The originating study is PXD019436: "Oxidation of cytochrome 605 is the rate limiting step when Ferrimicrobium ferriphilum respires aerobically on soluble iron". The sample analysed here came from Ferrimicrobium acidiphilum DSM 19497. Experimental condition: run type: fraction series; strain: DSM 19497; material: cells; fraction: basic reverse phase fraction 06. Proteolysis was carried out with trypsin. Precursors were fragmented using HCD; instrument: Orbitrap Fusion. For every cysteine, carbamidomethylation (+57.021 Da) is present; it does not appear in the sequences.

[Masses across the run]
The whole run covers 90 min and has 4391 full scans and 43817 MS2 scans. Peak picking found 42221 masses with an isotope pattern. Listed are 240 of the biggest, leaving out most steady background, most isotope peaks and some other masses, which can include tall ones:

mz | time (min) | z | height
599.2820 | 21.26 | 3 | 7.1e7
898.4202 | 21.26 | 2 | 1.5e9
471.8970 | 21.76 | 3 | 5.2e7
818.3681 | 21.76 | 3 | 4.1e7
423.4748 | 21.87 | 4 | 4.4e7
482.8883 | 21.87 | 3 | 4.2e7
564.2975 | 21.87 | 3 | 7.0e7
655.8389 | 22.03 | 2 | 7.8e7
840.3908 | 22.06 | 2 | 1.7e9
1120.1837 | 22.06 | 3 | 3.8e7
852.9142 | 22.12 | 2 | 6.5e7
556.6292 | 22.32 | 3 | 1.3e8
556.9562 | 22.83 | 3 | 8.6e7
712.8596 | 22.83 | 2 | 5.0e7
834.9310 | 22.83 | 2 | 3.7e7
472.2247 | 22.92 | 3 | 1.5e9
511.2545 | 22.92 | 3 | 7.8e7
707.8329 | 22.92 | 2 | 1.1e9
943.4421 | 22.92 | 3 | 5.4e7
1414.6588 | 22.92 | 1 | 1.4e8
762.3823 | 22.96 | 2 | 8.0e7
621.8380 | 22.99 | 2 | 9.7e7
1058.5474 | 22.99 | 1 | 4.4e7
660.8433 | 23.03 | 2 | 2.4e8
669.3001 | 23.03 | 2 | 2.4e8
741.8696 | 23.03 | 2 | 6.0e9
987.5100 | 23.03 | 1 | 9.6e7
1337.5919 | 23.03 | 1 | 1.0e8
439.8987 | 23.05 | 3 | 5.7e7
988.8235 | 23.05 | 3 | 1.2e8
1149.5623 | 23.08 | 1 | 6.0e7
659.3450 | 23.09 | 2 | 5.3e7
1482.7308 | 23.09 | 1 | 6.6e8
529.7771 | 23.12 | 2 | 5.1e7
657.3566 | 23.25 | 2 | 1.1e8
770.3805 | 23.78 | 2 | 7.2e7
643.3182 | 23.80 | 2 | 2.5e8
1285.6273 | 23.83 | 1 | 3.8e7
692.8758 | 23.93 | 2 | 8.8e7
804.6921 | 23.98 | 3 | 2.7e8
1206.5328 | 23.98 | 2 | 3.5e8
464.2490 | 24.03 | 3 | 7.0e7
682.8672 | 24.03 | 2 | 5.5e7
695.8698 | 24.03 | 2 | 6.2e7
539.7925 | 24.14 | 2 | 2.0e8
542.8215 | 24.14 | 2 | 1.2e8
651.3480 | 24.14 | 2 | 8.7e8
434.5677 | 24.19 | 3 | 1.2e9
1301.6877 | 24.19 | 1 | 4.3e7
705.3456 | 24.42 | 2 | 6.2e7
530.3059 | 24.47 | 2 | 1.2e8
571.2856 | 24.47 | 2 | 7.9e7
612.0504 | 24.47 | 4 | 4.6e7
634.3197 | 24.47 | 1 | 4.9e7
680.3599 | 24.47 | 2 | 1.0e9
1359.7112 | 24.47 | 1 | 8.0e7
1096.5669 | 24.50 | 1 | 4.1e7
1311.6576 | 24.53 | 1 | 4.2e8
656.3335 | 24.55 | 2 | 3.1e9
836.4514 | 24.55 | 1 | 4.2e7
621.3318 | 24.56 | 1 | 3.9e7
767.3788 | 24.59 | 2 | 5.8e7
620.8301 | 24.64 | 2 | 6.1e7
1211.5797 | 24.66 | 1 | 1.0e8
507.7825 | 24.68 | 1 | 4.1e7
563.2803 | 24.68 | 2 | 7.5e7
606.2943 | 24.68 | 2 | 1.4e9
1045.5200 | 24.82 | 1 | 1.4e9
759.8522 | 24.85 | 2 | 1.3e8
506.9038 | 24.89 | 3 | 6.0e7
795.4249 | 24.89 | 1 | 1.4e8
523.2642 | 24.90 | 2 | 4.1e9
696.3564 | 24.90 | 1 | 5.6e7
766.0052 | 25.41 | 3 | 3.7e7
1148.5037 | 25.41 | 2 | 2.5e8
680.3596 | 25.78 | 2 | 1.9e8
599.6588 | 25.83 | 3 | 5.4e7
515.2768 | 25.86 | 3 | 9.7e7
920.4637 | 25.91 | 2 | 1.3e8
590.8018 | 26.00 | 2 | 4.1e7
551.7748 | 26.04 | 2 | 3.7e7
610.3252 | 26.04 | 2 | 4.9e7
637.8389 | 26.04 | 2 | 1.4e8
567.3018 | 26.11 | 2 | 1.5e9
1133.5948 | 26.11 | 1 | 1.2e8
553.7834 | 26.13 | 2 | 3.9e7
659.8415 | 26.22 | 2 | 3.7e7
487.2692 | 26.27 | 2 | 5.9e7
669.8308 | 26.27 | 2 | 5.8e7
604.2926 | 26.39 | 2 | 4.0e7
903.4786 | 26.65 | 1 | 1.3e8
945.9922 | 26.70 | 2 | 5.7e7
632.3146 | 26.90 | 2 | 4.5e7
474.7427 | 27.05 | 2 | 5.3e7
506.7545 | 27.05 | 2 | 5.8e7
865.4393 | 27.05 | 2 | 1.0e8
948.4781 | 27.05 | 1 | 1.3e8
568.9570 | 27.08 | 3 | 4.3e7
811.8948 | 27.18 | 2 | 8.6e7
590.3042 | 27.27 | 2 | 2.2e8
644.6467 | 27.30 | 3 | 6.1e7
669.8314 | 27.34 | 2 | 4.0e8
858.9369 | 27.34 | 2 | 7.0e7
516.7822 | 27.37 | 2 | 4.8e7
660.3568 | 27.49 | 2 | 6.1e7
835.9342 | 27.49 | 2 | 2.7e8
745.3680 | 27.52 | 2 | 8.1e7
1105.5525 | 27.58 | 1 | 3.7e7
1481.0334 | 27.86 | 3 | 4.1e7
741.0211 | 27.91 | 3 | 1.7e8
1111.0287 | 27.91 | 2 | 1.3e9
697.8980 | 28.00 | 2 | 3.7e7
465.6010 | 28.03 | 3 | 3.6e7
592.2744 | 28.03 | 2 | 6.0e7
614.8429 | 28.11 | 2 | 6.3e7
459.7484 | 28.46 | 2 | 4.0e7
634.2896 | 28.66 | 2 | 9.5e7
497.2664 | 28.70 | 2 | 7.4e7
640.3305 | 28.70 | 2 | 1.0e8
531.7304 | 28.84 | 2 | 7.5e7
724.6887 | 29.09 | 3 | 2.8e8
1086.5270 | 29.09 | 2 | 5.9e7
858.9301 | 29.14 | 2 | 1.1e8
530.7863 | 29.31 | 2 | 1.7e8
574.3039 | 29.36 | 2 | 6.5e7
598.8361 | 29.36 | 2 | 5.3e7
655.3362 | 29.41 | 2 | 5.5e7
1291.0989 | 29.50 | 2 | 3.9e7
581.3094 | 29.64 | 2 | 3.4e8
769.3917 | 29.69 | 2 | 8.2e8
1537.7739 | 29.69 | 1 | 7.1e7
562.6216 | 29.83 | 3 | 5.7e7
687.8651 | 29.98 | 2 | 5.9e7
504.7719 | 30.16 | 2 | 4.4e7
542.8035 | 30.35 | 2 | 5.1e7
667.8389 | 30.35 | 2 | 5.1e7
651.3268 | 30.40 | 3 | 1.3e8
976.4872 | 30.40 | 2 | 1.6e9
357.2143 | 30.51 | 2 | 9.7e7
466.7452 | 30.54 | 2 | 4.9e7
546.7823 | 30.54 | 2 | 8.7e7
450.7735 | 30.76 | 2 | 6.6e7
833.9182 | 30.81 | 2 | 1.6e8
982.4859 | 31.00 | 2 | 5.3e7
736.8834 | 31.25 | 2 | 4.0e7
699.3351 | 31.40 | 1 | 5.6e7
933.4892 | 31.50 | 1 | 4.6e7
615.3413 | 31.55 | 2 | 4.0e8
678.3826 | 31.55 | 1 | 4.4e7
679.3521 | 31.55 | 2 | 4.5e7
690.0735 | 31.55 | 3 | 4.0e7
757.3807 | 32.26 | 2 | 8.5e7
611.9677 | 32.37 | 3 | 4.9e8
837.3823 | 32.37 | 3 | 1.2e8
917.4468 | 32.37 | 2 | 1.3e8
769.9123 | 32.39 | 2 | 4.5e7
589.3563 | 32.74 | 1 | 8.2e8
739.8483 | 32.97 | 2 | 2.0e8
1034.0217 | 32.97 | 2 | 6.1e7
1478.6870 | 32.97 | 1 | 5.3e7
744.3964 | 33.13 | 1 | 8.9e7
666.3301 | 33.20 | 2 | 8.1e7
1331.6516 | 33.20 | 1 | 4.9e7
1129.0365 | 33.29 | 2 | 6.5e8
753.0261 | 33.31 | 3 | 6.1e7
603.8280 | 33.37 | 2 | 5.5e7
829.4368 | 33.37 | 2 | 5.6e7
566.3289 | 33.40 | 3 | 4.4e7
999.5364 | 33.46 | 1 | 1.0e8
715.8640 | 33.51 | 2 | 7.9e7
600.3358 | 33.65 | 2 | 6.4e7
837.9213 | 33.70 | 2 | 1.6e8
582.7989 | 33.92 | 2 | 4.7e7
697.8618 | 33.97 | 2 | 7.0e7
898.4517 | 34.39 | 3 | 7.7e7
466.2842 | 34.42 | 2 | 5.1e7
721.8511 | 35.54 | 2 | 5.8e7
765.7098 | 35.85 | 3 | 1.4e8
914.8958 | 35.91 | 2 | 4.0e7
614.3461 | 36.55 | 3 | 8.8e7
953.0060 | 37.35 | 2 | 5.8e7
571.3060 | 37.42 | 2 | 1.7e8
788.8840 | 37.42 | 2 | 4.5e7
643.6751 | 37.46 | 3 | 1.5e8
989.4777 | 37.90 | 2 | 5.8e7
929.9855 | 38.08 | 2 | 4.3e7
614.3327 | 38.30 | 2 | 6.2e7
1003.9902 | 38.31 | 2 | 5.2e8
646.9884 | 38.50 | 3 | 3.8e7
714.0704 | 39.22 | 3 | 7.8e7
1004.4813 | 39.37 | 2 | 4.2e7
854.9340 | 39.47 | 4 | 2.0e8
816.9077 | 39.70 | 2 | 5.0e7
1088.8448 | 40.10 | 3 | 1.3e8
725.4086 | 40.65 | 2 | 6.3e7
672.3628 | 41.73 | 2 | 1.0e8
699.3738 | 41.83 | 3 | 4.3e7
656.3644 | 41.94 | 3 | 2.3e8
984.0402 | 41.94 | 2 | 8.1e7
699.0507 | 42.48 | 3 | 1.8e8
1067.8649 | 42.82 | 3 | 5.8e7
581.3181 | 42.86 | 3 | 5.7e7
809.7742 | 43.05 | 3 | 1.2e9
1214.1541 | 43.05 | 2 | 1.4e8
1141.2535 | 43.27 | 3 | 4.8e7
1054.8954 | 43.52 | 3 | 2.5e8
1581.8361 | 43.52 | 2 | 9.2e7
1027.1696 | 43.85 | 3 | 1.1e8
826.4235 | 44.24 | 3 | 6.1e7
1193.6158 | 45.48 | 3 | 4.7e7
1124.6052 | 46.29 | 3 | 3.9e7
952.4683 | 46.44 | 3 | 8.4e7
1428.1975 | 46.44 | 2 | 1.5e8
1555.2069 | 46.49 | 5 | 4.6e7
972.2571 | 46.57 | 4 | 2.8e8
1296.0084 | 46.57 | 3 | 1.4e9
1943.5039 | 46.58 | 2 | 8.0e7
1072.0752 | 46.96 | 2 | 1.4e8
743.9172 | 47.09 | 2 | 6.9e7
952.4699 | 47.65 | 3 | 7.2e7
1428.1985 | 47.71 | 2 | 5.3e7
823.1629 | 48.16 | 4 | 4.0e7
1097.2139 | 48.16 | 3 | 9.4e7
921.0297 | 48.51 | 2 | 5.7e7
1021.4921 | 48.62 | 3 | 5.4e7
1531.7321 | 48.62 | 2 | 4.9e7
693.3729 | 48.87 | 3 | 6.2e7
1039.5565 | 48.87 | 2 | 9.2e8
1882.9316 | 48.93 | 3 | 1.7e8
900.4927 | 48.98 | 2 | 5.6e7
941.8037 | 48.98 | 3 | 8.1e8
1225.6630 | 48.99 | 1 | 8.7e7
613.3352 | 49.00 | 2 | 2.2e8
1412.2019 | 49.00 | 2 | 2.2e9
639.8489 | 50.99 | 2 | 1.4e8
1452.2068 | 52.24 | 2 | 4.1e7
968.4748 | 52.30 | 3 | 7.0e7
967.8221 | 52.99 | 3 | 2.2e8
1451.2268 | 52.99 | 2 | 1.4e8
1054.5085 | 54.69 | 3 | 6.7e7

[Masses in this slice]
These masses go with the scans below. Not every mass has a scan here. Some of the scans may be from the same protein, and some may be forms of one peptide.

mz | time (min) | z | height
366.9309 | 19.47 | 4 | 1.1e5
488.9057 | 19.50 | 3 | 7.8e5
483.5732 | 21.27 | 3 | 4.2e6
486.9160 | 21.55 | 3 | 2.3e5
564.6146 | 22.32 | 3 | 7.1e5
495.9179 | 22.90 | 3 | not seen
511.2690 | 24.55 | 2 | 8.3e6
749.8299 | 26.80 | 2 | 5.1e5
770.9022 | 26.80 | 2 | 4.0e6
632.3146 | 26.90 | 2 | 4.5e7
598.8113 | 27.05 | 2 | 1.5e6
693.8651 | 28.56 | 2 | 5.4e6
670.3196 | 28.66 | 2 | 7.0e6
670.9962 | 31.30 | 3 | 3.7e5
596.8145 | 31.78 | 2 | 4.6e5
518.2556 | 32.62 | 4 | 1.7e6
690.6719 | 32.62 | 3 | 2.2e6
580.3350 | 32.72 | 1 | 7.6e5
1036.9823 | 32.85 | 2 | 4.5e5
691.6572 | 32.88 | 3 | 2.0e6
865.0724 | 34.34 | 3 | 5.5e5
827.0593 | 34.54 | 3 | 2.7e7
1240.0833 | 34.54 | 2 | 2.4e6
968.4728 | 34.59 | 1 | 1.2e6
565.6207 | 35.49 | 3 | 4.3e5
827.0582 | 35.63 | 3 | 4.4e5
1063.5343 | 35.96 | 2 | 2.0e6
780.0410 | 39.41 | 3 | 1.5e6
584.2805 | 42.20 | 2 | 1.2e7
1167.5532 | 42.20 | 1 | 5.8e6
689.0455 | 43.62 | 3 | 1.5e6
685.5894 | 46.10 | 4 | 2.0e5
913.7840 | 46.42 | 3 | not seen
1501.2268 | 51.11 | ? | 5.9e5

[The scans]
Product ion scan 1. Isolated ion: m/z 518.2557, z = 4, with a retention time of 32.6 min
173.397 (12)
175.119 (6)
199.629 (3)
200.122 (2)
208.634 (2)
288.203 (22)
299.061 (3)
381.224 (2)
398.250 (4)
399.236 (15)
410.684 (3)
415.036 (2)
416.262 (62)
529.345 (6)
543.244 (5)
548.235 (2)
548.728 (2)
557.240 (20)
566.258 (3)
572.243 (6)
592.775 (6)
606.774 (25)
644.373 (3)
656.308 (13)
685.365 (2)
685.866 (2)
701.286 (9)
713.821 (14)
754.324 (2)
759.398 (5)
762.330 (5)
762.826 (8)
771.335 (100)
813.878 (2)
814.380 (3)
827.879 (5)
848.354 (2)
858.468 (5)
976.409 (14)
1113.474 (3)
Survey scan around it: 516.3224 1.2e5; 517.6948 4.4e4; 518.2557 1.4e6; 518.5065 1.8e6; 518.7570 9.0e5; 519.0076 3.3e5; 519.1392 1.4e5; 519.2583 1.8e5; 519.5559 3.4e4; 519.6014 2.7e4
Hits:
1. GQRDDEFQHVVDDIQLR (almost certain)
From: HTH-type transcriptional regulator EthR (ethR, A0A0D8FSX9)
Fragment matches: 175.119 is y1, 288.203 is y2, 416.262 is y3, 208.634 is y3++, 529.345 is y4, 644.373 is y5, 759.398 is y6, 858.468 is y7, 685.365 is y11++, 572.243 is b5, 701.286 is b6, 848.354 is b7, 976.409 is b8, 1113.474 is b9, 557.240 is b9++, 606.774 is b10++, 656.308 is b11++, 713.821 is b12++, 771.335 is b13++, 827.879 is b14++, 398.250 is y3-H2O, 399.236 is y3-NH3, 200.122 is y3-NH3++, 548.235 is b9-H2O++, 548.728 is b9-NH3++, 762.330 is b13-H2O++, 762.826 is b13-NH3++, 685.866 is y11++ isotope

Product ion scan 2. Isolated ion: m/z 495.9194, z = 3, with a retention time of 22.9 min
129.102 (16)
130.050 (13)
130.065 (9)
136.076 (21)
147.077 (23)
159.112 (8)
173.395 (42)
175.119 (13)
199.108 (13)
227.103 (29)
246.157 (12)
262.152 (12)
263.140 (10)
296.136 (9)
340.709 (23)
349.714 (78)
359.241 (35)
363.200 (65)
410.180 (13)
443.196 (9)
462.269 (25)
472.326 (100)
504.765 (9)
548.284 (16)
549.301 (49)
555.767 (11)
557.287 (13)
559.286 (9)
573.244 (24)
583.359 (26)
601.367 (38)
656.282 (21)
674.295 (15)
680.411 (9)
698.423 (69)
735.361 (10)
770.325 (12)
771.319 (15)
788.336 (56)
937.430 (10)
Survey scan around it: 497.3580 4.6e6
Hits:
1. SAHNYTNPEIIAR (almost certain)
From: Divalent-cation tolerance protein CutA (cutA, A0A0D8FW38)
Fragment matches: 175.119 is y1, 246.157 is y2, 359.241 is y3, 472.326 is y4, 601.367 is y5, 698.423 is y6, 349.714 is y6++, 296.136 is b3, 410.180 is b4, 573.244 is b5, 674.295 is b6, 788.336 is b7, 443.196 is b8++, 583.359 is y5-H2O, 680.411 is y6-H2O, 340.709 is y6-H2O++, 656.282 is b6-H2O, 770.325 is b7-H2O, 199.108 is int(PE-CO), 227.103 is int(PE), 136.076 is imm Y

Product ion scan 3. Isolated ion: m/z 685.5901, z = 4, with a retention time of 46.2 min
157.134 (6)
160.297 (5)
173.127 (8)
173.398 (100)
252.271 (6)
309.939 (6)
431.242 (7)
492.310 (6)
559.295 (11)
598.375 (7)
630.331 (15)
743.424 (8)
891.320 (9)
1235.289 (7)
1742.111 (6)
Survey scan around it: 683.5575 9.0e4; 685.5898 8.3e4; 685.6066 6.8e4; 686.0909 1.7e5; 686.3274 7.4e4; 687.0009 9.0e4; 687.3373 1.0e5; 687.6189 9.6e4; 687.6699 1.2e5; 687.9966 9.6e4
Hits:
1. VTEDIVYLTADEEEEFIIAQANAR (about even)
From: DNA-directed RNA polymerase subunit beta (rpoB, A0A0D8FWV3), if the peptide is right
Fragment matches: 431.242 is y4, 559.295 is y5, 630.331 is y6, 743.424 is y7, 173.127 is a2

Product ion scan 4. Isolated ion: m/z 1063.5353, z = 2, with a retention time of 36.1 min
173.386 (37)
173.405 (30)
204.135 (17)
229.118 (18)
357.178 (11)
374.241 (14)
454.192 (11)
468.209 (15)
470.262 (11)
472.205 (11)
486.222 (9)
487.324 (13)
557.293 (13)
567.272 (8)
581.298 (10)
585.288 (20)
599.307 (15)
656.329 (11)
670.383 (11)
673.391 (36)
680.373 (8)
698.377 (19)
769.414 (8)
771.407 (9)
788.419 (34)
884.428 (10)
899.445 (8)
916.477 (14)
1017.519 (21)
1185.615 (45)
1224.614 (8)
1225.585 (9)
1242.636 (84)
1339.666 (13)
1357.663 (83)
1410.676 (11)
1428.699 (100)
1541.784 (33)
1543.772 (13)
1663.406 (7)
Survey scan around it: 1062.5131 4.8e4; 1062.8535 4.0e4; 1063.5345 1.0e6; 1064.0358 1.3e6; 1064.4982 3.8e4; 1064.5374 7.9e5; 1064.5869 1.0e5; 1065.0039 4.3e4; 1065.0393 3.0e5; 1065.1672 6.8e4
Hits:
1. VEAGDLLADGPATQN[+0.9840]GELGLGK (almost certain)
From: DNA-directed RNA polymerase subunit beta (rpoB, A0A0D8FWV3)
Fragment matches: 204.135 is y2, 374.241 is y4, 487.324 is y5, 673.391 is y7, 788.419 is y8, 916.477 is y9, 1017.519 is y10, 1185.615 is y12, 1242.636 is y13, 1357.663 is y14, 1428.699 is y15, 1541.784 is y16, 229.118 is b2, 357.178 is b4, 472.205 is b5, 585.288 is b6, 698.377 is b7, 769.414 is b8, 884.428 is b9, 899.445 is y9-NH3, 1224.614 is y13-H2O, 1339.666 is y14-H2O, 1410.676 is y15-H2O, 454.192 is b5-H2O, 567.272 is b6-H2O, 557.293 is a6, 670.383 is a7

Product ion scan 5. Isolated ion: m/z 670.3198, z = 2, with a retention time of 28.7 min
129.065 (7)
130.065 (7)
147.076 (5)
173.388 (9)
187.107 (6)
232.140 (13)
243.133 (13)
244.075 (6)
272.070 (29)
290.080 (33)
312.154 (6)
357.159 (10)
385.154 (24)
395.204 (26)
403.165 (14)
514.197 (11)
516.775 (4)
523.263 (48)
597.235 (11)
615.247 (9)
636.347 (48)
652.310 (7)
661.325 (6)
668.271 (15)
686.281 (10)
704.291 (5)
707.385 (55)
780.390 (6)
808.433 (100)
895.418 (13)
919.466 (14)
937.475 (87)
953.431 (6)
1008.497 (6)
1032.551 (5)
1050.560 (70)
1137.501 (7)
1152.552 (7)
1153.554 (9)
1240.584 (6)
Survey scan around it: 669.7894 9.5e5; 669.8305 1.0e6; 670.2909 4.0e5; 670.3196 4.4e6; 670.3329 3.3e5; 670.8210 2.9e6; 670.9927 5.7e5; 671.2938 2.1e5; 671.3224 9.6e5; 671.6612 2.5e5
Hits:
1. ECLETAIQYGR (almost certain)
From: Acyl-CoA dehydrogenase (mmgC4, A0A0D8FS98)
Fragment matches: 232.140 is y2, 395.204 is y3, 523.263 is y4, 636.347 is y5, 707.385 is y6, 808.433 is y7, 937.475 is y8, 1050.560 is y9, 290.080 is b2, 403.165 is b3, 704.291 is b6, 919.466 is y8-H2O, 1032.551 is y9-H2O, 516.775 is y9-H2O++, 272.070 is b2-H2O, 385.154 is b3-H2O, 514.197 is b4-H2O, 615.247 is b5-H2O, 686.281 is b6-H2O, 243.133 is int(LE)

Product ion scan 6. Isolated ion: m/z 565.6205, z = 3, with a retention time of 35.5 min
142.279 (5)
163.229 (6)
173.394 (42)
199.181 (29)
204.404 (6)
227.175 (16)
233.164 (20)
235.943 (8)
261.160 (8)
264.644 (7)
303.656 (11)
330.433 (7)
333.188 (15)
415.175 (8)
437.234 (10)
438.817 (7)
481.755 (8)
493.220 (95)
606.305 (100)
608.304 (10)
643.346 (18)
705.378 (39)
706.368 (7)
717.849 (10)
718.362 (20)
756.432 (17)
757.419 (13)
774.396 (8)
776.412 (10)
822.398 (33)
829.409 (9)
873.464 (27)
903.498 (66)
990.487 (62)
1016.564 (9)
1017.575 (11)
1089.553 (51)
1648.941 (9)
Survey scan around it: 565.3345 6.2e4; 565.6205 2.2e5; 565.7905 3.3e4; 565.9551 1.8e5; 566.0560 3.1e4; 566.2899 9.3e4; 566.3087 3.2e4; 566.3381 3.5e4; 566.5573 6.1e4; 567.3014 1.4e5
Hits:
1. FLGYHGFPAVICASR (almost certain)
From: Methionine aminopeptidase (map, A0A0D8FXP9)
Fragment matches: 333.188 is y3, 493.220 is y4, 606.305 is y5, 303.656 is y5++, 705.378 is y6, 776.412 is y7, 873.464 is y8, 437.234 is y8++, 717.849 is y13++, 774.396 is y14++, 261.160 is b2, 822.398 is b7, 990.487 is b9, 1089.553 is b10, 233.164 is a2, 415.175 is int(GYHG)

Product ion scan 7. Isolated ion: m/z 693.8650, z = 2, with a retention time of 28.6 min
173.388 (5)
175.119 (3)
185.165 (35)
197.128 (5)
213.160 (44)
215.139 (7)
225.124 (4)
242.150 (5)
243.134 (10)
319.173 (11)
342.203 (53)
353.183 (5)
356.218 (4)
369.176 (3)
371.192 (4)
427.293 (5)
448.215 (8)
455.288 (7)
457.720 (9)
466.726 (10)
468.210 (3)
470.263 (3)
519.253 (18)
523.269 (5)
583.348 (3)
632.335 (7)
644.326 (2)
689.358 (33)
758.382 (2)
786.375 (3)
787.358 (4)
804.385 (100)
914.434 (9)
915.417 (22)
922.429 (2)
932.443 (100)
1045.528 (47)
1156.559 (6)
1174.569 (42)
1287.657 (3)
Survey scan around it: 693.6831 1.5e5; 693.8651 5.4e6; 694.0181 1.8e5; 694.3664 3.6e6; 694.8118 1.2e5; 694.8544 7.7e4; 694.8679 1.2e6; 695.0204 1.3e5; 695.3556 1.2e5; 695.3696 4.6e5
Hits:
1. VLEIQN[+0.9840]GIAEGSR (almost certain)
From: Acetyl-coenzyme A synthetase (acsA3, A0A0D8FSF9)
Fragment matches: 175.119 is y1, 319.173 is y3, 448.215 is y4, 519.253 is y5, 632.335 is y6, 689.358 is y7, 804.385 is y8, 932.443 is y9, 466.726 is y9++, 1045.528 is y10, 523.269 is y10++, 1174.569 is y11, 1287.657 is y12, 644.326 is y12++, 213.160 is b2, 342.203 is b3, 455.288 is b4, 583.348 is b5, 786.375 is y8-H2O, 787.358 is y8-NH3, 914.434 is y9-H2O, 915.417 is y9-NH3, 457.720 is y9-H2O++, 1156.559 is y11-H2O, 185.165 is a2, 427.293 is a4, 215.139 is int(LE-CO), 225.124 is int(LE-H2O), 242.150 is int(IQ), 243.134 is int(LE), 353.183 is int(EIQ-H2O), 356.218 is int(LEI), 371.192 is int(EIQ)

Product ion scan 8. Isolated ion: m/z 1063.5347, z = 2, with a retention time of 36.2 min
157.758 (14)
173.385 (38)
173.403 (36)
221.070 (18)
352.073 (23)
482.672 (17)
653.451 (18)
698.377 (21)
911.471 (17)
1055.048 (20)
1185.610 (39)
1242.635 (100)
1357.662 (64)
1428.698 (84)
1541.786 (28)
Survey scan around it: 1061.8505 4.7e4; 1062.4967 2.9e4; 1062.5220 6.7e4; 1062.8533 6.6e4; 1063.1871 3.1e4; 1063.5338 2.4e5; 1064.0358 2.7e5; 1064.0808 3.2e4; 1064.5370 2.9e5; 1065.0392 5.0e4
Hits:
1. VEAGDLLADGPATQN[+0.9840]GELGLGK (about even)
2. VEAGDLLADGPATQ[+0.9840]NGELGLGK (less likely)
From: DNA-directed RNA polymerase subunit beta (rpoB, A0A0D8FWV3), if the peptide is right
Fragment matches, taking the likeliest candidate: 1185.610 is y12, 1242.635 is y13, 1357.662 is y14, 1428.698 is y15, 1541.786 is y16, 698.377 is b7

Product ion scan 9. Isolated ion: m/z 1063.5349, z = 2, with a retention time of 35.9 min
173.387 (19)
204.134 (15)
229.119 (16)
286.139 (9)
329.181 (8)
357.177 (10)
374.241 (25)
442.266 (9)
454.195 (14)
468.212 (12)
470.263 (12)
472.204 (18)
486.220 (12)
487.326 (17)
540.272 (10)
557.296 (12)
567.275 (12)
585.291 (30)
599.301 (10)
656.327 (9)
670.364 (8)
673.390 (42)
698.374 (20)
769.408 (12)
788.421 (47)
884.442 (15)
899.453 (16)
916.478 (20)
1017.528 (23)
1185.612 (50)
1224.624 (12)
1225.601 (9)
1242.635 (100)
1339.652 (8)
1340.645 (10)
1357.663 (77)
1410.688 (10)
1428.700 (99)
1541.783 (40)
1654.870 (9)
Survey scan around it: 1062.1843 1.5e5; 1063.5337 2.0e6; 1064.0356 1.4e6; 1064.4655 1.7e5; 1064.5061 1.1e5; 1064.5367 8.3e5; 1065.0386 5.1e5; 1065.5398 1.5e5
Same precursor as scan 4 and at about the same time. The peaks in common include scan 4's y8, y9, y10, y12, y13, y14, y15 and y16.
Hits:
1. VEAGDLLADGPATQN[+0.9840]GELGLGK (almost certain)
From: DNA-directed RNA polymerase subunit beta (rpoB, A0A0D8FWV3)
Fragment matches: 204.134 is y2, 374.241 is y4, 487.326 is y5, 673.390 is y7, 788.421 is y8, 916.478 is y9, 1017.528 is y10, 1185.612 is y12, 1242.635 is y13, 1357.663 is y14, 1428.700 is y15, 1541.783 is y16, 1654.870 is y17, 229.119 is b2, 357.177 is b4, 472.204 is b5, 585.291 is b6, 698.374 is b7, 769.408 is b8, 884.442 is b9, 899.453 is y9-NH3, 1224.624 is y13-H2O, 1225.601 is y13-NH3, 1339.652 is y14-H2O, 1340.645 is y14-NH3, 1410.688 is y15-H2O, 454.195 is b5-H2O, 567.275 is b6-H2O, 329.181 is a4, 557.296 is a6, 286.139 is int(GDL)

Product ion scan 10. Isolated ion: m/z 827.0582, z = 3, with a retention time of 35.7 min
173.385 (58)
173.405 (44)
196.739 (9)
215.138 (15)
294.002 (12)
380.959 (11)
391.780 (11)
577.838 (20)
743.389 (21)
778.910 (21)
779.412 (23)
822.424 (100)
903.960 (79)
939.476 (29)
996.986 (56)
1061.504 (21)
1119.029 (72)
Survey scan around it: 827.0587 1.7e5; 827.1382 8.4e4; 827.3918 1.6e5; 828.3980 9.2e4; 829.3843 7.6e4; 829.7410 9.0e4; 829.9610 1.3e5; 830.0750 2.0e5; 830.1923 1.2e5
Hits:
1. ELDEDAYSASEDLGINLSRPER (highly likely)
From: DNA-directed RNA polymerase subunit beta (rpoB, A0A0D8FWV3)
Fragment matches: 577.838 is y10++, 743.389 is y13++, 778.910 is y14++, 822.424 is y15++, 903.960 is y16++, 939.476 is y17++, 996.986 is y18++, 1061.504 is y19++, 1119.029 is y20++, 215.138 is a2, 779.412 is y14++ isotope

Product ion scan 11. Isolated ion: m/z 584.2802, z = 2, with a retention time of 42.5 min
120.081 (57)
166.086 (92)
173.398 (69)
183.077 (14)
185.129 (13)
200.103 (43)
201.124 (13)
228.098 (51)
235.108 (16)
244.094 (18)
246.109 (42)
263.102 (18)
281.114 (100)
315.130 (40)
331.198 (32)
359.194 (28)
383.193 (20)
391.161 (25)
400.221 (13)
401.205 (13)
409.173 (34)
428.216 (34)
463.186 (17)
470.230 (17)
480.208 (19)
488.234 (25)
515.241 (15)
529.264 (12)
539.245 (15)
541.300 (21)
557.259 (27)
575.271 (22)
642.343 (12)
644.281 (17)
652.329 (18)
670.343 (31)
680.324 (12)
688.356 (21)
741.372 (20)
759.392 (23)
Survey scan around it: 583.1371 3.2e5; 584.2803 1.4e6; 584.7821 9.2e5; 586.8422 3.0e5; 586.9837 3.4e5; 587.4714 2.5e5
Hits:
1. SSAIESLAQDF (almost certain)
From: Glutathione transport system permease protein GsiC (gsiC1, A0A0D8FXV7)
Fragment matches: 166.086 is y1, 281.114 is y2, 409.173 is y3, 480.208 is y4, 680.324 is y6, 246.109 is b3, 359.194 is b4, 488.234 is b5, 575.271 is b6, 688.356 is b7, 759.392 is b8, 263.102 is y2-H2O, 391.161 is y3-H2O, 463.186 is y4-NH3, 228.098 is b3-H2O, 470.230 is b5-H2O, 557.259 is b6-H2O, 670.343 is b7-H2O, 741.372 is b8-H2O, 331.198 is a4, 185.129 is int(AI), 200.103 is int(AQ), 201.124 is int(SL), 244.094 is int(QD), 315.130 is int(AQD), 400.221 is int(SLAQ), 401.205 is int(SAIE), 428.216 is int(LAQD), 120.081 is imm F

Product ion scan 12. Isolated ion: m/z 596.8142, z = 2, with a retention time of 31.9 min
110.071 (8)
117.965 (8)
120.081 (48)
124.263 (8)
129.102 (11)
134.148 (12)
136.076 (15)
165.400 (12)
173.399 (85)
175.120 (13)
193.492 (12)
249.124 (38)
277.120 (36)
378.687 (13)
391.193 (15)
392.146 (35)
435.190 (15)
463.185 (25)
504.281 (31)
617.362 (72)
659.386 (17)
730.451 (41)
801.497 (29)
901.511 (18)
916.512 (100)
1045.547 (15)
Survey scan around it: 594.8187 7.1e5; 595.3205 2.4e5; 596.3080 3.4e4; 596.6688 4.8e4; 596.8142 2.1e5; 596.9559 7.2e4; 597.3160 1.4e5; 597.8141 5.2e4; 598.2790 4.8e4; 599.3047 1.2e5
Hits:
1. FEDAIIISER (almost certain)
From: DNA-directed RNA polymerase subunit beta (rpoB, A0A0D8FWV3)
Fragment matches: 175.120 is y1, 391.193 is y3, 504.281 is y4, 617.362 is y5, 730.451 is y6, 801.497 is y7, 916.512 is y8, 1045.547 is y9, 277.120 is b2, 392.146 is b3, 463.185 is b4, 249.124 is a2, 435.190 is a4, 120.081 is imm F

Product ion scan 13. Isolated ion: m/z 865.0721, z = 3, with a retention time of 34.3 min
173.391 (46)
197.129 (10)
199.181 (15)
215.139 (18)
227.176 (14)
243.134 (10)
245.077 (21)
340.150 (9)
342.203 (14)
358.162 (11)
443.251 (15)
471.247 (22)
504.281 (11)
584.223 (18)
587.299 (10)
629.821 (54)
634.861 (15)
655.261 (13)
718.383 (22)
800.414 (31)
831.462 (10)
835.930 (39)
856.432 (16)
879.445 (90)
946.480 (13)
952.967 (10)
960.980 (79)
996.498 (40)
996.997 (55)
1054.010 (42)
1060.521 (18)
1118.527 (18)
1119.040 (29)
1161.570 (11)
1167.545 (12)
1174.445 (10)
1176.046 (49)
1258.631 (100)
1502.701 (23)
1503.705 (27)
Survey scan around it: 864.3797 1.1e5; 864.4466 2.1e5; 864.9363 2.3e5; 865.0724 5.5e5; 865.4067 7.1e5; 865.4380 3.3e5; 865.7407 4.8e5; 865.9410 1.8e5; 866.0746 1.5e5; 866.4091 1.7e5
Compared with scan 10, the neutral mass is about 114.04 Da heavier. Moved by the same mass, divided by the ion's charge: scan 10's y10++ to 634.861 (y11++ here), y13++ to 800.414 (y14++ here), y14++ to 835.930 (y15++ here), y15++ to 879.445 (y16++ here), y16++ to 960.980 (y17++ here).
Hits:
1. ELDEDAYSASEDLGINLSRPERN (highly likely)
From: DNA-directed RNA polymerase subunit beta (rpoB, A0A0D8FWV3)
Fragment matches: 634.861 is y11++, 800.414 is y14++, 835.930 is y15++, 879.445 is y16++, 960.980 is y17++, 996.498 is y18++, 1054.010 is y19++, 1118.527 is y20++, 1176.046 is y21++, 243.134 is b2, 358.162 is b3, 340.150 is b3-H2O, 584.223 is b5-H2O, 655.261 is b6-H2O, 215.139 is a2, 245.077 is int(DE), 996.997 is y18++ isotope

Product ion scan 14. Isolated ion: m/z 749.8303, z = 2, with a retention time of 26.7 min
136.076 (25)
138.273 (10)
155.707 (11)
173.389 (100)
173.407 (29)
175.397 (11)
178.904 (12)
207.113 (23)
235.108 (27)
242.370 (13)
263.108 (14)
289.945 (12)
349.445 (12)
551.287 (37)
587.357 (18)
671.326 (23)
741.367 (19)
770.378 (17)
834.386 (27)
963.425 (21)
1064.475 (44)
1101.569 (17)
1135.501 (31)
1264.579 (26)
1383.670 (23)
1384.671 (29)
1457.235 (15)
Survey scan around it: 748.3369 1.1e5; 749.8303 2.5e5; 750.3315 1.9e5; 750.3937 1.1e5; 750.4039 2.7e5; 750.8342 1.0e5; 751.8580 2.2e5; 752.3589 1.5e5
Hits:
1. YAEATEYYSM[+15.9949]VR (almost certain)
From: GTPase Der (der, A0A0D8FRW3)
Fragment matches: 671.326 is y5, 834.386 is y6, 963.425 is y7, 1064.475 is y8, 1135.501 is y9, 235.108 is b2, 207.113 is a2, 136.076 is imm Y

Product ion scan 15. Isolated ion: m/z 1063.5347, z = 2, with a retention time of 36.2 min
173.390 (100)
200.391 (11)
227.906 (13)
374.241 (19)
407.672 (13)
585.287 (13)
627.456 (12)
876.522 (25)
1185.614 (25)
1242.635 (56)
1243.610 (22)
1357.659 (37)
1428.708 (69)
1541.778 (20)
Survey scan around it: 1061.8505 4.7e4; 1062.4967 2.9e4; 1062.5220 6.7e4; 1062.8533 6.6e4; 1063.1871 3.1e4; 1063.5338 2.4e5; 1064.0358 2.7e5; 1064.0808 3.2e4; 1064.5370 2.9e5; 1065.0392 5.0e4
Same precursor as scan 9 and at about the same time. The peaks in common include scan 9's b6, y4, y12, y13, y14, y15 and y16.
Hits:
1. VEAGDLLADGPATQN[+0.9840]GELGLGK (more likely than not)
2. VEAGDLLADGPATQ[+0.9840]NGELGLGK (less likely)
From: DNA-directed RNA polymerase subunit beta (rpoB, A0A0D8FWV3)
Fragment matches, taking the likeliest candidate: 374.241 is y4, 1185.614 is y12, 1242.635 is y13, 1357.659 is y14, 1428.708 is y15, 1541.778 is y16, 585.287 is b6

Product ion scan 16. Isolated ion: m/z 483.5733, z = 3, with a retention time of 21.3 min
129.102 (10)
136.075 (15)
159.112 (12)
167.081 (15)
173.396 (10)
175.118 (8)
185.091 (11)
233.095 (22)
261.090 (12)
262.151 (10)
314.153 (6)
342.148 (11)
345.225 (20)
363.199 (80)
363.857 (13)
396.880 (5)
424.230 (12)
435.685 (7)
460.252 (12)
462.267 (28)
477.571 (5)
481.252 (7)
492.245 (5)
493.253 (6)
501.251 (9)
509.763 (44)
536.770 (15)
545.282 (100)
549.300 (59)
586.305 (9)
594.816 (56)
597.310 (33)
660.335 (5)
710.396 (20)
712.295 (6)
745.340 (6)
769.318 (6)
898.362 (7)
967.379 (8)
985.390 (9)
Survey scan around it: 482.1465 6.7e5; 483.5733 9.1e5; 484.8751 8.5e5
Hits:
1. EMVAGNHLHDIGR (almost certain)
From: Methionine aminopeptidase (map, A0A0D8FXP9)
Fragment matches: 175.118 is y1, 345.225 is y3, 460.252 is y4, 597.310 is y5, 710.396 is y6, 424.230 is y7++, 481.252 is y8++, 509.763 is y9++, 545.282 is y10++, 363.857 is y10+++, 594.816 is y11++, 396.880 is y11+++, 660.335 is y12++, 261.090 is b2, 501.251 is y9-NH3++, 536.770 is y10-NH3++, 586.305 is y11-NH3++, 342.148 is b3-H2O, 233.095 is a2, 477.571 is prec-H2O+++

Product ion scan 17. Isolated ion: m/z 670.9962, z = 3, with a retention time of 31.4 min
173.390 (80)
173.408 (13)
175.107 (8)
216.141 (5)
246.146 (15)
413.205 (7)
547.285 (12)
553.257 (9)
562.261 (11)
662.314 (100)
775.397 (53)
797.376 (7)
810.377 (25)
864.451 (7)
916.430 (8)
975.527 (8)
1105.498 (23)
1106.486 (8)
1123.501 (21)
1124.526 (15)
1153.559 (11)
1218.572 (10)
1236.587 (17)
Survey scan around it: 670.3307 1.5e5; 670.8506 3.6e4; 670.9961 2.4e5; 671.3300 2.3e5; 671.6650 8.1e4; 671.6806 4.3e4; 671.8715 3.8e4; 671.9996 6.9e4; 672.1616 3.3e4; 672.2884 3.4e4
Hits:
1. SSQVGHVDPQ[+0.9840]SLIN[+0.9840]GDSLR (highly likely)
From: Acetyl-coenzyme A synthetase (acsA3, A0A0D8FSF9)
Fragment matches: 547.285 is y5, 662.314 is y6, 775.397 is y7, 975.527 is y9, 810.377 is b8, 1123.501 is b11, 562.261 is b11++, 1236.587 is b12, 1105.498 is b11-H2O, 1106.486 is b11-NH3, 553.257 is b11-H2O++, 1218.572 is b12-H2O

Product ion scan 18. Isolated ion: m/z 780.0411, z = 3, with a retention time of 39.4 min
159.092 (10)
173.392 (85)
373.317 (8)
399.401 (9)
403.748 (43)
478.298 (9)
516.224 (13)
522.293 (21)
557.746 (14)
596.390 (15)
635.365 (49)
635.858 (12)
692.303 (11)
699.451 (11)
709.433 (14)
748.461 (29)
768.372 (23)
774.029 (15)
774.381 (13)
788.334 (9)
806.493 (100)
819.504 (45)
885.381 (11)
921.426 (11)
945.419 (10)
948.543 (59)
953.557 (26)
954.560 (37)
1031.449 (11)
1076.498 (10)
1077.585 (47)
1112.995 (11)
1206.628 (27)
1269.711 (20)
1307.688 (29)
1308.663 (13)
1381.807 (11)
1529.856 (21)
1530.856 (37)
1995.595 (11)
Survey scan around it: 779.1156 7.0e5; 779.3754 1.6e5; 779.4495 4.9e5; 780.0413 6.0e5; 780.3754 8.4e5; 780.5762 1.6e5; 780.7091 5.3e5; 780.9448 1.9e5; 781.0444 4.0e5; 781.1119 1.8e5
Hits:
1. WEKEDQSQTEEEALLEVFK (almost certain)
From: DNA-directed RNA polymerase subunit beta (rpoB, A0A0D8FWV3)
Fragment matches: 522.293 is y4, 635.365 is y5, 748.461 is y6, 819.504 is y7, 948.543 is y8, 1077.585 is y9, 1206.628 is y10, 1307.688 is y11, 1076.498 is y18++, 1031.449 is b8, 516.224 is b8++, 885.381 is b7-H2O, 557.746 is b9-H2O++, 774.029 is prec-H2O+++, 774.381 is prec-NH3+++, 159.092 is imm W

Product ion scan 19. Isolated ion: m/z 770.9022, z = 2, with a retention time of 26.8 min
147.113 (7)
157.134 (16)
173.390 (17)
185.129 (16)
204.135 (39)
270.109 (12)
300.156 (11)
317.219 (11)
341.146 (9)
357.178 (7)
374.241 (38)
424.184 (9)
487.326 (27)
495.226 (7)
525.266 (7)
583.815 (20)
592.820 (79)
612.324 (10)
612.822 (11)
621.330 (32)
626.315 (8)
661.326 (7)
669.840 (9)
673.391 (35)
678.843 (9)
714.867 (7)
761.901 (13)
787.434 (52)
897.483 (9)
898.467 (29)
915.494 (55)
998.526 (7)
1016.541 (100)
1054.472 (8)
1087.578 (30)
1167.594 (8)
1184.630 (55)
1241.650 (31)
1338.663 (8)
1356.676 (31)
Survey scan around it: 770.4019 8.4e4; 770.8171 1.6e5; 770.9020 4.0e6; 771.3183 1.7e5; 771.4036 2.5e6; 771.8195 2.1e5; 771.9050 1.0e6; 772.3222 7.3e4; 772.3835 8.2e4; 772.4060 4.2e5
Against scan 9, the neutral mass is about 585.27 Da lighter. Shared peaks include scan 9's y2, y4, y5 and y7.
Hits:
1. LADGPATQNGELGLGK (almost certain)
From: DNA-directed RNA polymerase subunit beta (rpoB, A0A0D8FWV3)
Fragment matches: 147.113 is y1, 204.135 is y2, 317.219 is y3, 374.241 is y4, 487.326 is y5, 673.391 is y7, 787.434 is y8, 915.494 is y9, 1016.541 is y10, 1087.578 is y11, 1184.630 is y12, 592.820 is y12++, 1241.650 is y13, 621.330 is y13++, 1356.676 is y14, 678.843 is y14++, 185.129 is b2, 300.156 is b3, 357.178 is b4, 525.266 is b6, 626.315 is b7, 897.483 is y9-H2O, 898.467 is y9-NH3, 998.526 is y10-H2O, 1167.594 is y12-NH3, 583.815 is y12-H2O++, 612.324 is y13-H2O++, 612.822 is y13-NH3++, 1338.663 is y14-H2O, 669.840 is y14-H2O++, 157.134 is a2, 761.901 is prec-H2O++, 270.109 is int(DGP), 341.146 is int(ADGP)

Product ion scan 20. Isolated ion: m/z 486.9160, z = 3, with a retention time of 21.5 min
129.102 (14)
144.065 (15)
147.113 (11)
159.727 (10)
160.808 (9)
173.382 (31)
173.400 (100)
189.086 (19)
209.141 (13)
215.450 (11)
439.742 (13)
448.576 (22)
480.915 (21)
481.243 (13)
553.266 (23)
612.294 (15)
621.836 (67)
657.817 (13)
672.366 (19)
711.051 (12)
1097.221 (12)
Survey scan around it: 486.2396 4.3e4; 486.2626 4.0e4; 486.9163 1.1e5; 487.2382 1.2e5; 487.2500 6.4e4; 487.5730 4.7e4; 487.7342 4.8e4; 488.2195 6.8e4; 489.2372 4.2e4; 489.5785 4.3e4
Hits:
1. DTSLRVPHGEYGK (highly likely)
From: DNA-directed RNA polymerase subunit beta (rpoB, A0A0D8FWV3)
Fragment matches: 147.113 is y1, 553.266 is y5, 621.836 is y11++, 448.576 is y12+++, 672.366 is b6, 129.102 is y1-H2O, 189.086 is a2, 480.915 is prec-H2O+++, 481.243 is prec-NH3+++

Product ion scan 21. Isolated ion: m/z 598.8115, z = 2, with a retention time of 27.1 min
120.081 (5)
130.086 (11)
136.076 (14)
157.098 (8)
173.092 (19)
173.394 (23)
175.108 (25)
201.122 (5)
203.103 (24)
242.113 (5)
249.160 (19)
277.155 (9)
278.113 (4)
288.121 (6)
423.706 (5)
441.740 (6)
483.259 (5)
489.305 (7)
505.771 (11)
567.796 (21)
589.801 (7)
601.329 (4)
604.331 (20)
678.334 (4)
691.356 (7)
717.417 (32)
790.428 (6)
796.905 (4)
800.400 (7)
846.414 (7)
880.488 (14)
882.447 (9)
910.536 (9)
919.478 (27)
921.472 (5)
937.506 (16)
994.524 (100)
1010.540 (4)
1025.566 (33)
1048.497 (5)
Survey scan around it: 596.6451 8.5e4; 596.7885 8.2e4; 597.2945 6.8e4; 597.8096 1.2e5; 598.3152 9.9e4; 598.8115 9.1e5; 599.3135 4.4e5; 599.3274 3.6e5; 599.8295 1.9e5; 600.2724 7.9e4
Hits:
1. TTGGYIN[+0.9840]SALAK (almost certain)
From: Branched-chain-amino-acid aminotransferase (ilvE2, A0A0D8FYL4)
Fragment matches: 489.305 is y5, 604.331 is y6, 717.417 is y7, 880.488 is y8, 937.506 is y9, 994.524 is y10, 203.103 is b2, 130.086 is y1-NH3, 201.122 is y2-NH3, 242.113 is b3-H2O, 175.108 is a2, 249.160 is int(YI-CO), 277.155 is int(YI), 278.113 is int(GGY), 136.076 is imm Y

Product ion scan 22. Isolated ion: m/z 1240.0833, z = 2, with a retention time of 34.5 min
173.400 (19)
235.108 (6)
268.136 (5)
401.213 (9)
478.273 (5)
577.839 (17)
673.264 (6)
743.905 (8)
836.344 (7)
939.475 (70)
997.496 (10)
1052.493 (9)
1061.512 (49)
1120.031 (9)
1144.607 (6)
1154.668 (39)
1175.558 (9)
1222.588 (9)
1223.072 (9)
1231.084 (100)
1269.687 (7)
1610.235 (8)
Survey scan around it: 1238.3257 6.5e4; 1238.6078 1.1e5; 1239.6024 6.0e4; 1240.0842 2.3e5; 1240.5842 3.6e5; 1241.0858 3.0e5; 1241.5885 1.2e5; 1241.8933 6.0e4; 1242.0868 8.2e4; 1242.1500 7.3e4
Hits:
1. ELDEDAYSASEDLGINLSRPER (highly likely)
From: DNA-directed RNA polymerase subunit beta (rpoB, A0A0D8FWV3)
Fragment matches: 401.213 is y3, 1154.668 is y10, 1269.687 is y11, 939.475 is y17++, 1061.512 is y19++, 1175.558 is y21++, 673.264 is b6, 836.344 is b7, 1052.493 is y19-H2O++, 1231.084 is prec-H2O++, 235.108 is int(AY)

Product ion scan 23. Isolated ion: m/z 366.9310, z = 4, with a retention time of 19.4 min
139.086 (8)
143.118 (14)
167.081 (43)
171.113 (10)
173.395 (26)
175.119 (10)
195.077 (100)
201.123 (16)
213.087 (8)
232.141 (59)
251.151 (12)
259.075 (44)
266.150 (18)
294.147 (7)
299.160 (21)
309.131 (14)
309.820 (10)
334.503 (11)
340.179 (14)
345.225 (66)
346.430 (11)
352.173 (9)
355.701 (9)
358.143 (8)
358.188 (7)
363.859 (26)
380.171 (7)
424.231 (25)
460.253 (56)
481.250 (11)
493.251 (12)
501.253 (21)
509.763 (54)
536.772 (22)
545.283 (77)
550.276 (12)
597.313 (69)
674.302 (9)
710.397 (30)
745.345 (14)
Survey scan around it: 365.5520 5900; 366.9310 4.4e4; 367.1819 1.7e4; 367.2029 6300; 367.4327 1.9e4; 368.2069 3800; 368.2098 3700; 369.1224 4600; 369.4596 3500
Compared with scan 16, this peptide measures about 16.00 Da heavier. Shared peaks include scan 16's y4, y5, y6, y7++, y8++, y9++, y10++ and y10+++.
Hits:
1. EM[+15.9949]VAGNHLHDIGR (almost certain)
From: Methionine aminopeptidase (map, A0A0D8FXP9)
Fragment matches: 175.119 is y1, 232.141 is y2, 345.225 is y3, 460.253 is y4, 597.313 is y5, 299.160 is y5++, 710.397 is y6, 355.701 is y6++, 424.231 is y7++, 481.250 is y8++, 509.763 is y9++, 340.179 is y9+++, 545.283 is y10++, 363.859 is y10+++, 501.253 is y9-NH3++, 536.772 is y10-NH3++, 213.087 is b2-CH4SO, 259.075 is b2-H2O, 358.143 is b3-H2O, 143.118 is int(VA-CO), 171.113 is int(VA), 251.151 is int(HL), 309.131 is int(GNH), 380.171 is int(AGNH)

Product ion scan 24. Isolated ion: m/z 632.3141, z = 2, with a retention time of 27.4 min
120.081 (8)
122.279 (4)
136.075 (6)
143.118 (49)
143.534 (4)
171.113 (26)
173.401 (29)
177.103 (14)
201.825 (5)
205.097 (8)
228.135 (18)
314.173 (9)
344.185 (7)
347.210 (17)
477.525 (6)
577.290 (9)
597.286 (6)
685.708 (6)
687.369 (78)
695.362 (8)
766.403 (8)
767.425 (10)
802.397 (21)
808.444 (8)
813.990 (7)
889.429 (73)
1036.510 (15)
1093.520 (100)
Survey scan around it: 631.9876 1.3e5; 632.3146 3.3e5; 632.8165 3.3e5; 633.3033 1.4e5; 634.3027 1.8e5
Hits:
1. AVGFSDPSDLQK (highly likely)
From: DNA-directed RNA polymerase subunit beta (rpoB, A0A0D8FWV3)
Fragment matches: 687.369 is y6, 344.185 is y6++, 802.397 is y7, 889.429 is y8, 1093.520 is y10, 171.113 is b2, 228.135 is b3, 143.118 is a2, 177.103 is int(GF-CO), 205.097 is int(GF), 120.081 is imm F

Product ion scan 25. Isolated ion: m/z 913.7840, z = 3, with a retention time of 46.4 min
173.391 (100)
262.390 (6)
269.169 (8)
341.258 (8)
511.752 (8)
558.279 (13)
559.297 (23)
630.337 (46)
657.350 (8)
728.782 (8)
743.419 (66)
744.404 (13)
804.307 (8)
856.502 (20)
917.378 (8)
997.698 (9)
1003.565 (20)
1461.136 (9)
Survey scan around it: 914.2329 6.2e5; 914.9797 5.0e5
Hits:
1. VTEDIVYLTADEEEEFIIAQANAR (highly likely)
From: DNA-directed RNA polymerase subunit beta (rpoB, A0A0D8FWV3)
Fragment matches: 559.297 is y5, 630.337 is y6, 743.419 is y7, 856.502 is y8, 1003.565 is y9, 558.279 is b5, 657.350 is b6

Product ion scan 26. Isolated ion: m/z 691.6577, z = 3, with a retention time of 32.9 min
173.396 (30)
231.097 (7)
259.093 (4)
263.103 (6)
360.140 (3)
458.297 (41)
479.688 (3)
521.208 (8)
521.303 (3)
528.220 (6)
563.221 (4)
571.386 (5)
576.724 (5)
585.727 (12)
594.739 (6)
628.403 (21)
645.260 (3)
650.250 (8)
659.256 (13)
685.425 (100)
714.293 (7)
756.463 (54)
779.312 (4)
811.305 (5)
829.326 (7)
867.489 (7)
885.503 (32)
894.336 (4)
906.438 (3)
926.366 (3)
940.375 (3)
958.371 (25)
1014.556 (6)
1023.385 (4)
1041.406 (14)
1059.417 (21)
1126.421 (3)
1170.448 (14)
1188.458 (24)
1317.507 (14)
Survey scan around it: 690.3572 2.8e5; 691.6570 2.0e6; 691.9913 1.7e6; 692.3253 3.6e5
Hits:
1. FDGAHWDETEEAGGLPTIK (almost certain)
From: DNA-directed RNA polymerase subunit beta (rpoB, A0A0D8FWV3)
Fragment matches: 458.297 is y4, 571.386 is y5, 628.403 is y6, 685.425 is y7, 756.463 is y8, 885.503 is y9, 1014.556 is y10, 263.103 is b2, 528.220 is b5, 714.293 is b6, 829.326 is b7, 958.371 is b8, 479.688 is b8++, 1059.417 is b9, 1188.458 is b10, 594.739 is b10++, 1317.507 is b11, 659.256 is b11++, 867.489 is y9-H2O, 1041.406 is b9-H2O, 521.208 is b9-H2O++, 1170.448 is b10-H2O, 585.727 is b10-H2O++, 650.250 is b11-H2O++, 231.097 is int(ET), 259.093 is int(EE), 360.140 is int(ETE)

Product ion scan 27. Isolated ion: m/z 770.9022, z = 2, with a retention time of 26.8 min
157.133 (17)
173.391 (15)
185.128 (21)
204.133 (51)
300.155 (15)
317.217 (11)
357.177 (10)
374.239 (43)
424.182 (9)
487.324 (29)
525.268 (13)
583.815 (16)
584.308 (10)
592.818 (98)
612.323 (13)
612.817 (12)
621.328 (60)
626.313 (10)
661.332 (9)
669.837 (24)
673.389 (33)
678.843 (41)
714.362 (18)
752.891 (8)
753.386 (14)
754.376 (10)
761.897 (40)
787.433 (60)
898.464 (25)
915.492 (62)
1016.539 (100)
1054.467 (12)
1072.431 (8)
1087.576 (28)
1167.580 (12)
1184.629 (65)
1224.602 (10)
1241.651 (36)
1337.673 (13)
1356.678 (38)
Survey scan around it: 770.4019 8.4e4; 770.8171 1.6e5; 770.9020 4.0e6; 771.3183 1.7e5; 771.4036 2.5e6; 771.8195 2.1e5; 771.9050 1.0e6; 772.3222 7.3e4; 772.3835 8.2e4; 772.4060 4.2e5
Same precursor as scan 19 and at about the same time. Recurring here: scan 19's y10, y11, y12, y12++, y13, y13++, y14 and y14++.
Hits:
1. LADGPATQNGELGLGK (almost certain)
From: DNA-directed RNA polymerase subunit beta (rpoB, A0A0D8FWV3)
Fragment matches: 204.133 is y2, 317.217 is y3, 374.239 is y4, 487.324 is y5, 673.389 is y7, 787.433 is y8, 915.492 is y9, 1016.539 is y10, 1087.576 is y11, 1184.629 is y12, 592.818 is y12++, 1241.651 is y13, 621.328 is y13++, 1356.678 is y14, 678.843 is y14++, 714.362 is y15++, 185.128 is b2, 300.155 is b3, 357.177 is b4, 525.268 is b6, 626.313 is b7, 754.376 is b8, 1337.673 is b14, 898.464 is y9-NH3, 583.815 is y12-H2O++, 584.308 is y12-NH3++, 612.323 is y13-H2O++, 612.817 is y13-NH3++, 669.837 is y14-H2O++, 157.133 is a2, 761.897 is prec-H2O++

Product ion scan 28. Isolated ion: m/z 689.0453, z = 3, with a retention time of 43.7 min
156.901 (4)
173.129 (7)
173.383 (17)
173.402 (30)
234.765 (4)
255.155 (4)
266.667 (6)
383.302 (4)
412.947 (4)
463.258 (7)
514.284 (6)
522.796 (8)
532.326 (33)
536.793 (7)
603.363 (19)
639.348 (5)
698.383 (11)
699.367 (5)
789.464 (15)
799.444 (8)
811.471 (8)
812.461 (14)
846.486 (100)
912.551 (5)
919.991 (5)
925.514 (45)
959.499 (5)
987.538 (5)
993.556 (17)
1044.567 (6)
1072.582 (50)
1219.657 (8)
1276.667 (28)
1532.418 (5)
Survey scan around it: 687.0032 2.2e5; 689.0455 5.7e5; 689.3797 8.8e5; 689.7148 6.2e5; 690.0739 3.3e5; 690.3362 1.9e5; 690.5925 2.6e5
Hits:
1. LIDRAEINFFGVSAPFLR (almost certain)
From: Acetyl-coenzyme A synthetase (acsA3, A0A0D8FSF9)
Fragment matches: 532.326 is y4, 266.667 is y4++, 603.363 is y5, 789.464 is y7, 846.486 is y8, 993.556 is y9, 919.991 is y16++, 698.383 is b6, 811.471 is b7, 925.514 is b8, 463.258 is b8++, 1072.582 is b9, 536.793 is b9++, 1219.657 is b10, 1276.667 is b11

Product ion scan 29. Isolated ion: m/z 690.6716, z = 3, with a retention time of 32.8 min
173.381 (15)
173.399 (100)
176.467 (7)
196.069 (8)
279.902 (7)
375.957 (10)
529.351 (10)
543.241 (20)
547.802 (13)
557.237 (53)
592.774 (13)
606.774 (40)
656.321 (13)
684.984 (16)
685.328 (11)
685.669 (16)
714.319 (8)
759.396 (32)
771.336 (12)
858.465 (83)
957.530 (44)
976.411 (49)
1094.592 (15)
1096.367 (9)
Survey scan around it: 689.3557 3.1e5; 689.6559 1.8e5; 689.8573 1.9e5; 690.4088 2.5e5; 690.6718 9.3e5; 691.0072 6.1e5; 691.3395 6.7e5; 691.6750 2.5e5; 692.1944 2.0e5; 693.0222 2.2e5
The same neutral mass as scan 1, at another charge and at about the same time. The peaks in common include scan 1's b8, b9++, b10++, b13++, y4, y6 and y7.
Hits:
1. GQRDDEFQHVVDDIQLR (highly likely)
From: HTH-type transcriptional regulator EthR (ethR, A0A0D8FSX9)
Fragment matches: 529.351 is y4, 759.396 is y6, 858.465 is y7, 957.530 is y8, 1094.592 is y9, 547.802 is y9++, 976.411 is b8, 557.237 is b9++, 606.774 is b10++, 771.336 is b13++, 684.984 is prec-NH3+++

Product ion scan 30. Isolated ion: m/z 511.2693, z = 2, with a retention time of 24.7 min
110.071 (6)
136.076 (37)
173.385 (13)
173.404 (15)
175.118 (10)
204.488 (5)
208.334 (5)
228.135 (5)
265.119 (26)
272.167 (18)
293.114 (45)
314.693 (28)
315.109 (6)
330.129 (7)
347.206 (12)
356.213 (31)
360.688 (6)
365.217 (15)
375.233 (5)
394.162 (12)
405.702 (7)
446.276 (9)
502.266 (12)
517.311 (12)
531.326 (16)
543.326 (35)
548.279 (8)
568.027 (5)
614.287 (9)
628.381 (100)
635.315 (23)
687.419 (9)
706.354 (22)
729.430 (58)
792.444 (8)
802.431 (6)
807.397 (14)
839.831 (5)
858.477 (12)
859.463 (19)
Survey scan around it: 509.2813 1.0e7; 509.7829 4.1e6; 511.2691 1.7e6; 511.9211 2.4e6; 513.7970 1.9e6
Hits:
1. YETPGVLSR (almost certain)
From: DNA-directed RNA polymerase subunit beta (rpoB, A0A0D8FWV3)
Fragment matches: 175.118 is y1, 375.233 is y3, 531.326 is y5, 628.381 is y6, 314.693 is y6++, 729.430 is y7, 365.217 is y7++, 858.477 is y8, 293.114 is b2, 394.162 is b3, 356.213 is y7-H2O++, 265.119 is a2, 502.266 is prec-H2O++, 136.076 is imm Y

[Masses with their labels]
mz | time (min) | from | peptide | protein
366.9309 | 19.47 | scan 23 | EM[+15.9949]VAGNHLHDIGR | map
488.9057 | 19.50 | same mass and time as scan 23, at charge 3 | EM[+15.9949]VAGNHLHDIGR | map
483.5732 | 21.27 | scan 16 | EMVAGNHLHDIGR | map
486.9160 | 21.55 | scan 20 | DTSLRVPHGEYGK | rpoB
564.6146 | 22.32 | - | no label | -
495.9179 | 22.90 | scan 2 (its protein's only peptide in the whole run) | SAHNYTNPEIIAR | cutA (rests on one peptide)
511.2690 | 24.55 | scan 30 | YETPGVLSR | rpoB
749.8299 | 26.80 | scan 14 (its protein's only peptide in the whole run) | YAEATEYYSM[+15.9949]VR | der (rests on one peptide)
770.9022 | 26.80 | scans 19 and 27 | LADGPATQNGELGLGK | rpoB
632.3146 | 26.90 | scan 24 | AVGFSDPSDLQK | rpoB
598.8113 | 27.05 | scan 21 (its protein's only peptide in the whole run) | TTGGYIN[+0.9840]SALAK | ilvE2 (rests on one peptide)
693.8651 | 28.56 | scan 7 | VLEIQN[+0.9840]GIAEGSR | acsA3
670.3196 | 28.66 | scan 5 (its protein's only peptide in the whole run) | ECLETAIQYGR | mmgC4 (rests on one peptide)
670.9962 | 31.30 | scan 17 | SSQVGHVDPQ[+0.9840]SLIN[+0.9840]GDSLR | acsA3
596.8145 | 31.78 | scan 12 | FEDAIIISER | rpoB
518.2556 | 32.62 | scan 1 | GQRDDEFQHVVDDIQLR | ethR
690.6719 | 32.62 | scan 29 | GQRDDEFQHVVDDIQLR | ethR
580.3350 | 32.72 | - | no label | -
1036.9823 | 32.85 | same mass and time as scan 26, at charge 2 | FDGAHWDETEEAGGLPTIK | rpoB
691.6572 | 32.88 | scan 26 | FDGAHWDETEEAGGLPTIK | rpoB
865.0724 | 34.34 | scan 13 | ELDEDAYSASEDLGINLSRPERN | rpoB
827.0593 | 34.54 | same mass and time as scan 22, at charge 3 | ELDEDAYSASEDLGINLSRPER | rpoB
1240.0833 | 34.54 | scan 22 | ELDEDAYSASEDLGINLSRPER | rpoB
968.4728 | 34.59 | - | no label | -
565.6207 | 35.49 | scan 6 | FLGYHGFPAVICASR | map
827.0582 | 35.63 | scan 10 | ELDEDAYSASEDLGINLSRPER | rpoB
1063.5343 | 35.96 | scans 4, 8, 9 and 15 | VEAGDLLADGPATQN[+0.9840]GELGLGK | rpoB
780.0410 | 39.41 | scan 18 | WEKEDQSQTEEEALLEVFK | rpoB
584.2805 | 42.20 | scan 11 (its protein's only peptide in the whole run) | SSAIESLAQDF | gsiC1 (rests on one peptide)
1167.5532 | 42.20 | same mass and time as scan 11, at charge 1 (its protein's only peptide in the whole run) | SSAIESLAQDF | gsiC1 (rests on one peptide)
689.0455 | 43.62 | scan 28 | LIDRAEINFFGVSAPFLR | acsA3
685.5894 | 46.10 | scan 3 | VTEDIVYLTADEEEEFIIAQANAR (uncertain) | rpoB, if the peptide is right
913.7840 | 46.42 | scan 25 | VTEDIVYLTADEEEEFIIAQANAR | rpoB
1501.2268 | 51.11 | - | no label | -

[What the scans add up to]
- Scans 4, 9, 10, 12, 13, 15, 18, 19, 20, 22, 24, 25, 26, 27 and 30: 11 peptides of DNA-directed RNA polymerase subunit beta (rpoB, A0A0D8FWV3). These scans cover residues 201-212, 224-242, 302-310, 489-512, 687-708, 722-731, 825-837, 966-984 and 1148-1170 of its 1183 residues. Scans 3 and 8 may belong here too.
- Scans 6, 16 and 23: 2 peptides of Methionine aminopeptidase (map, A0A0D8FXP9). These scans cover residues 55-69 and 135-147 of its 251 residues.
- Scans 7, 17 and 28: 3 peptides of Acetyl-coenzyme A synthetase (acsA3, A0A0D8FSF9). These scans cover residues 290-302 and 345-381 of its 648 residues.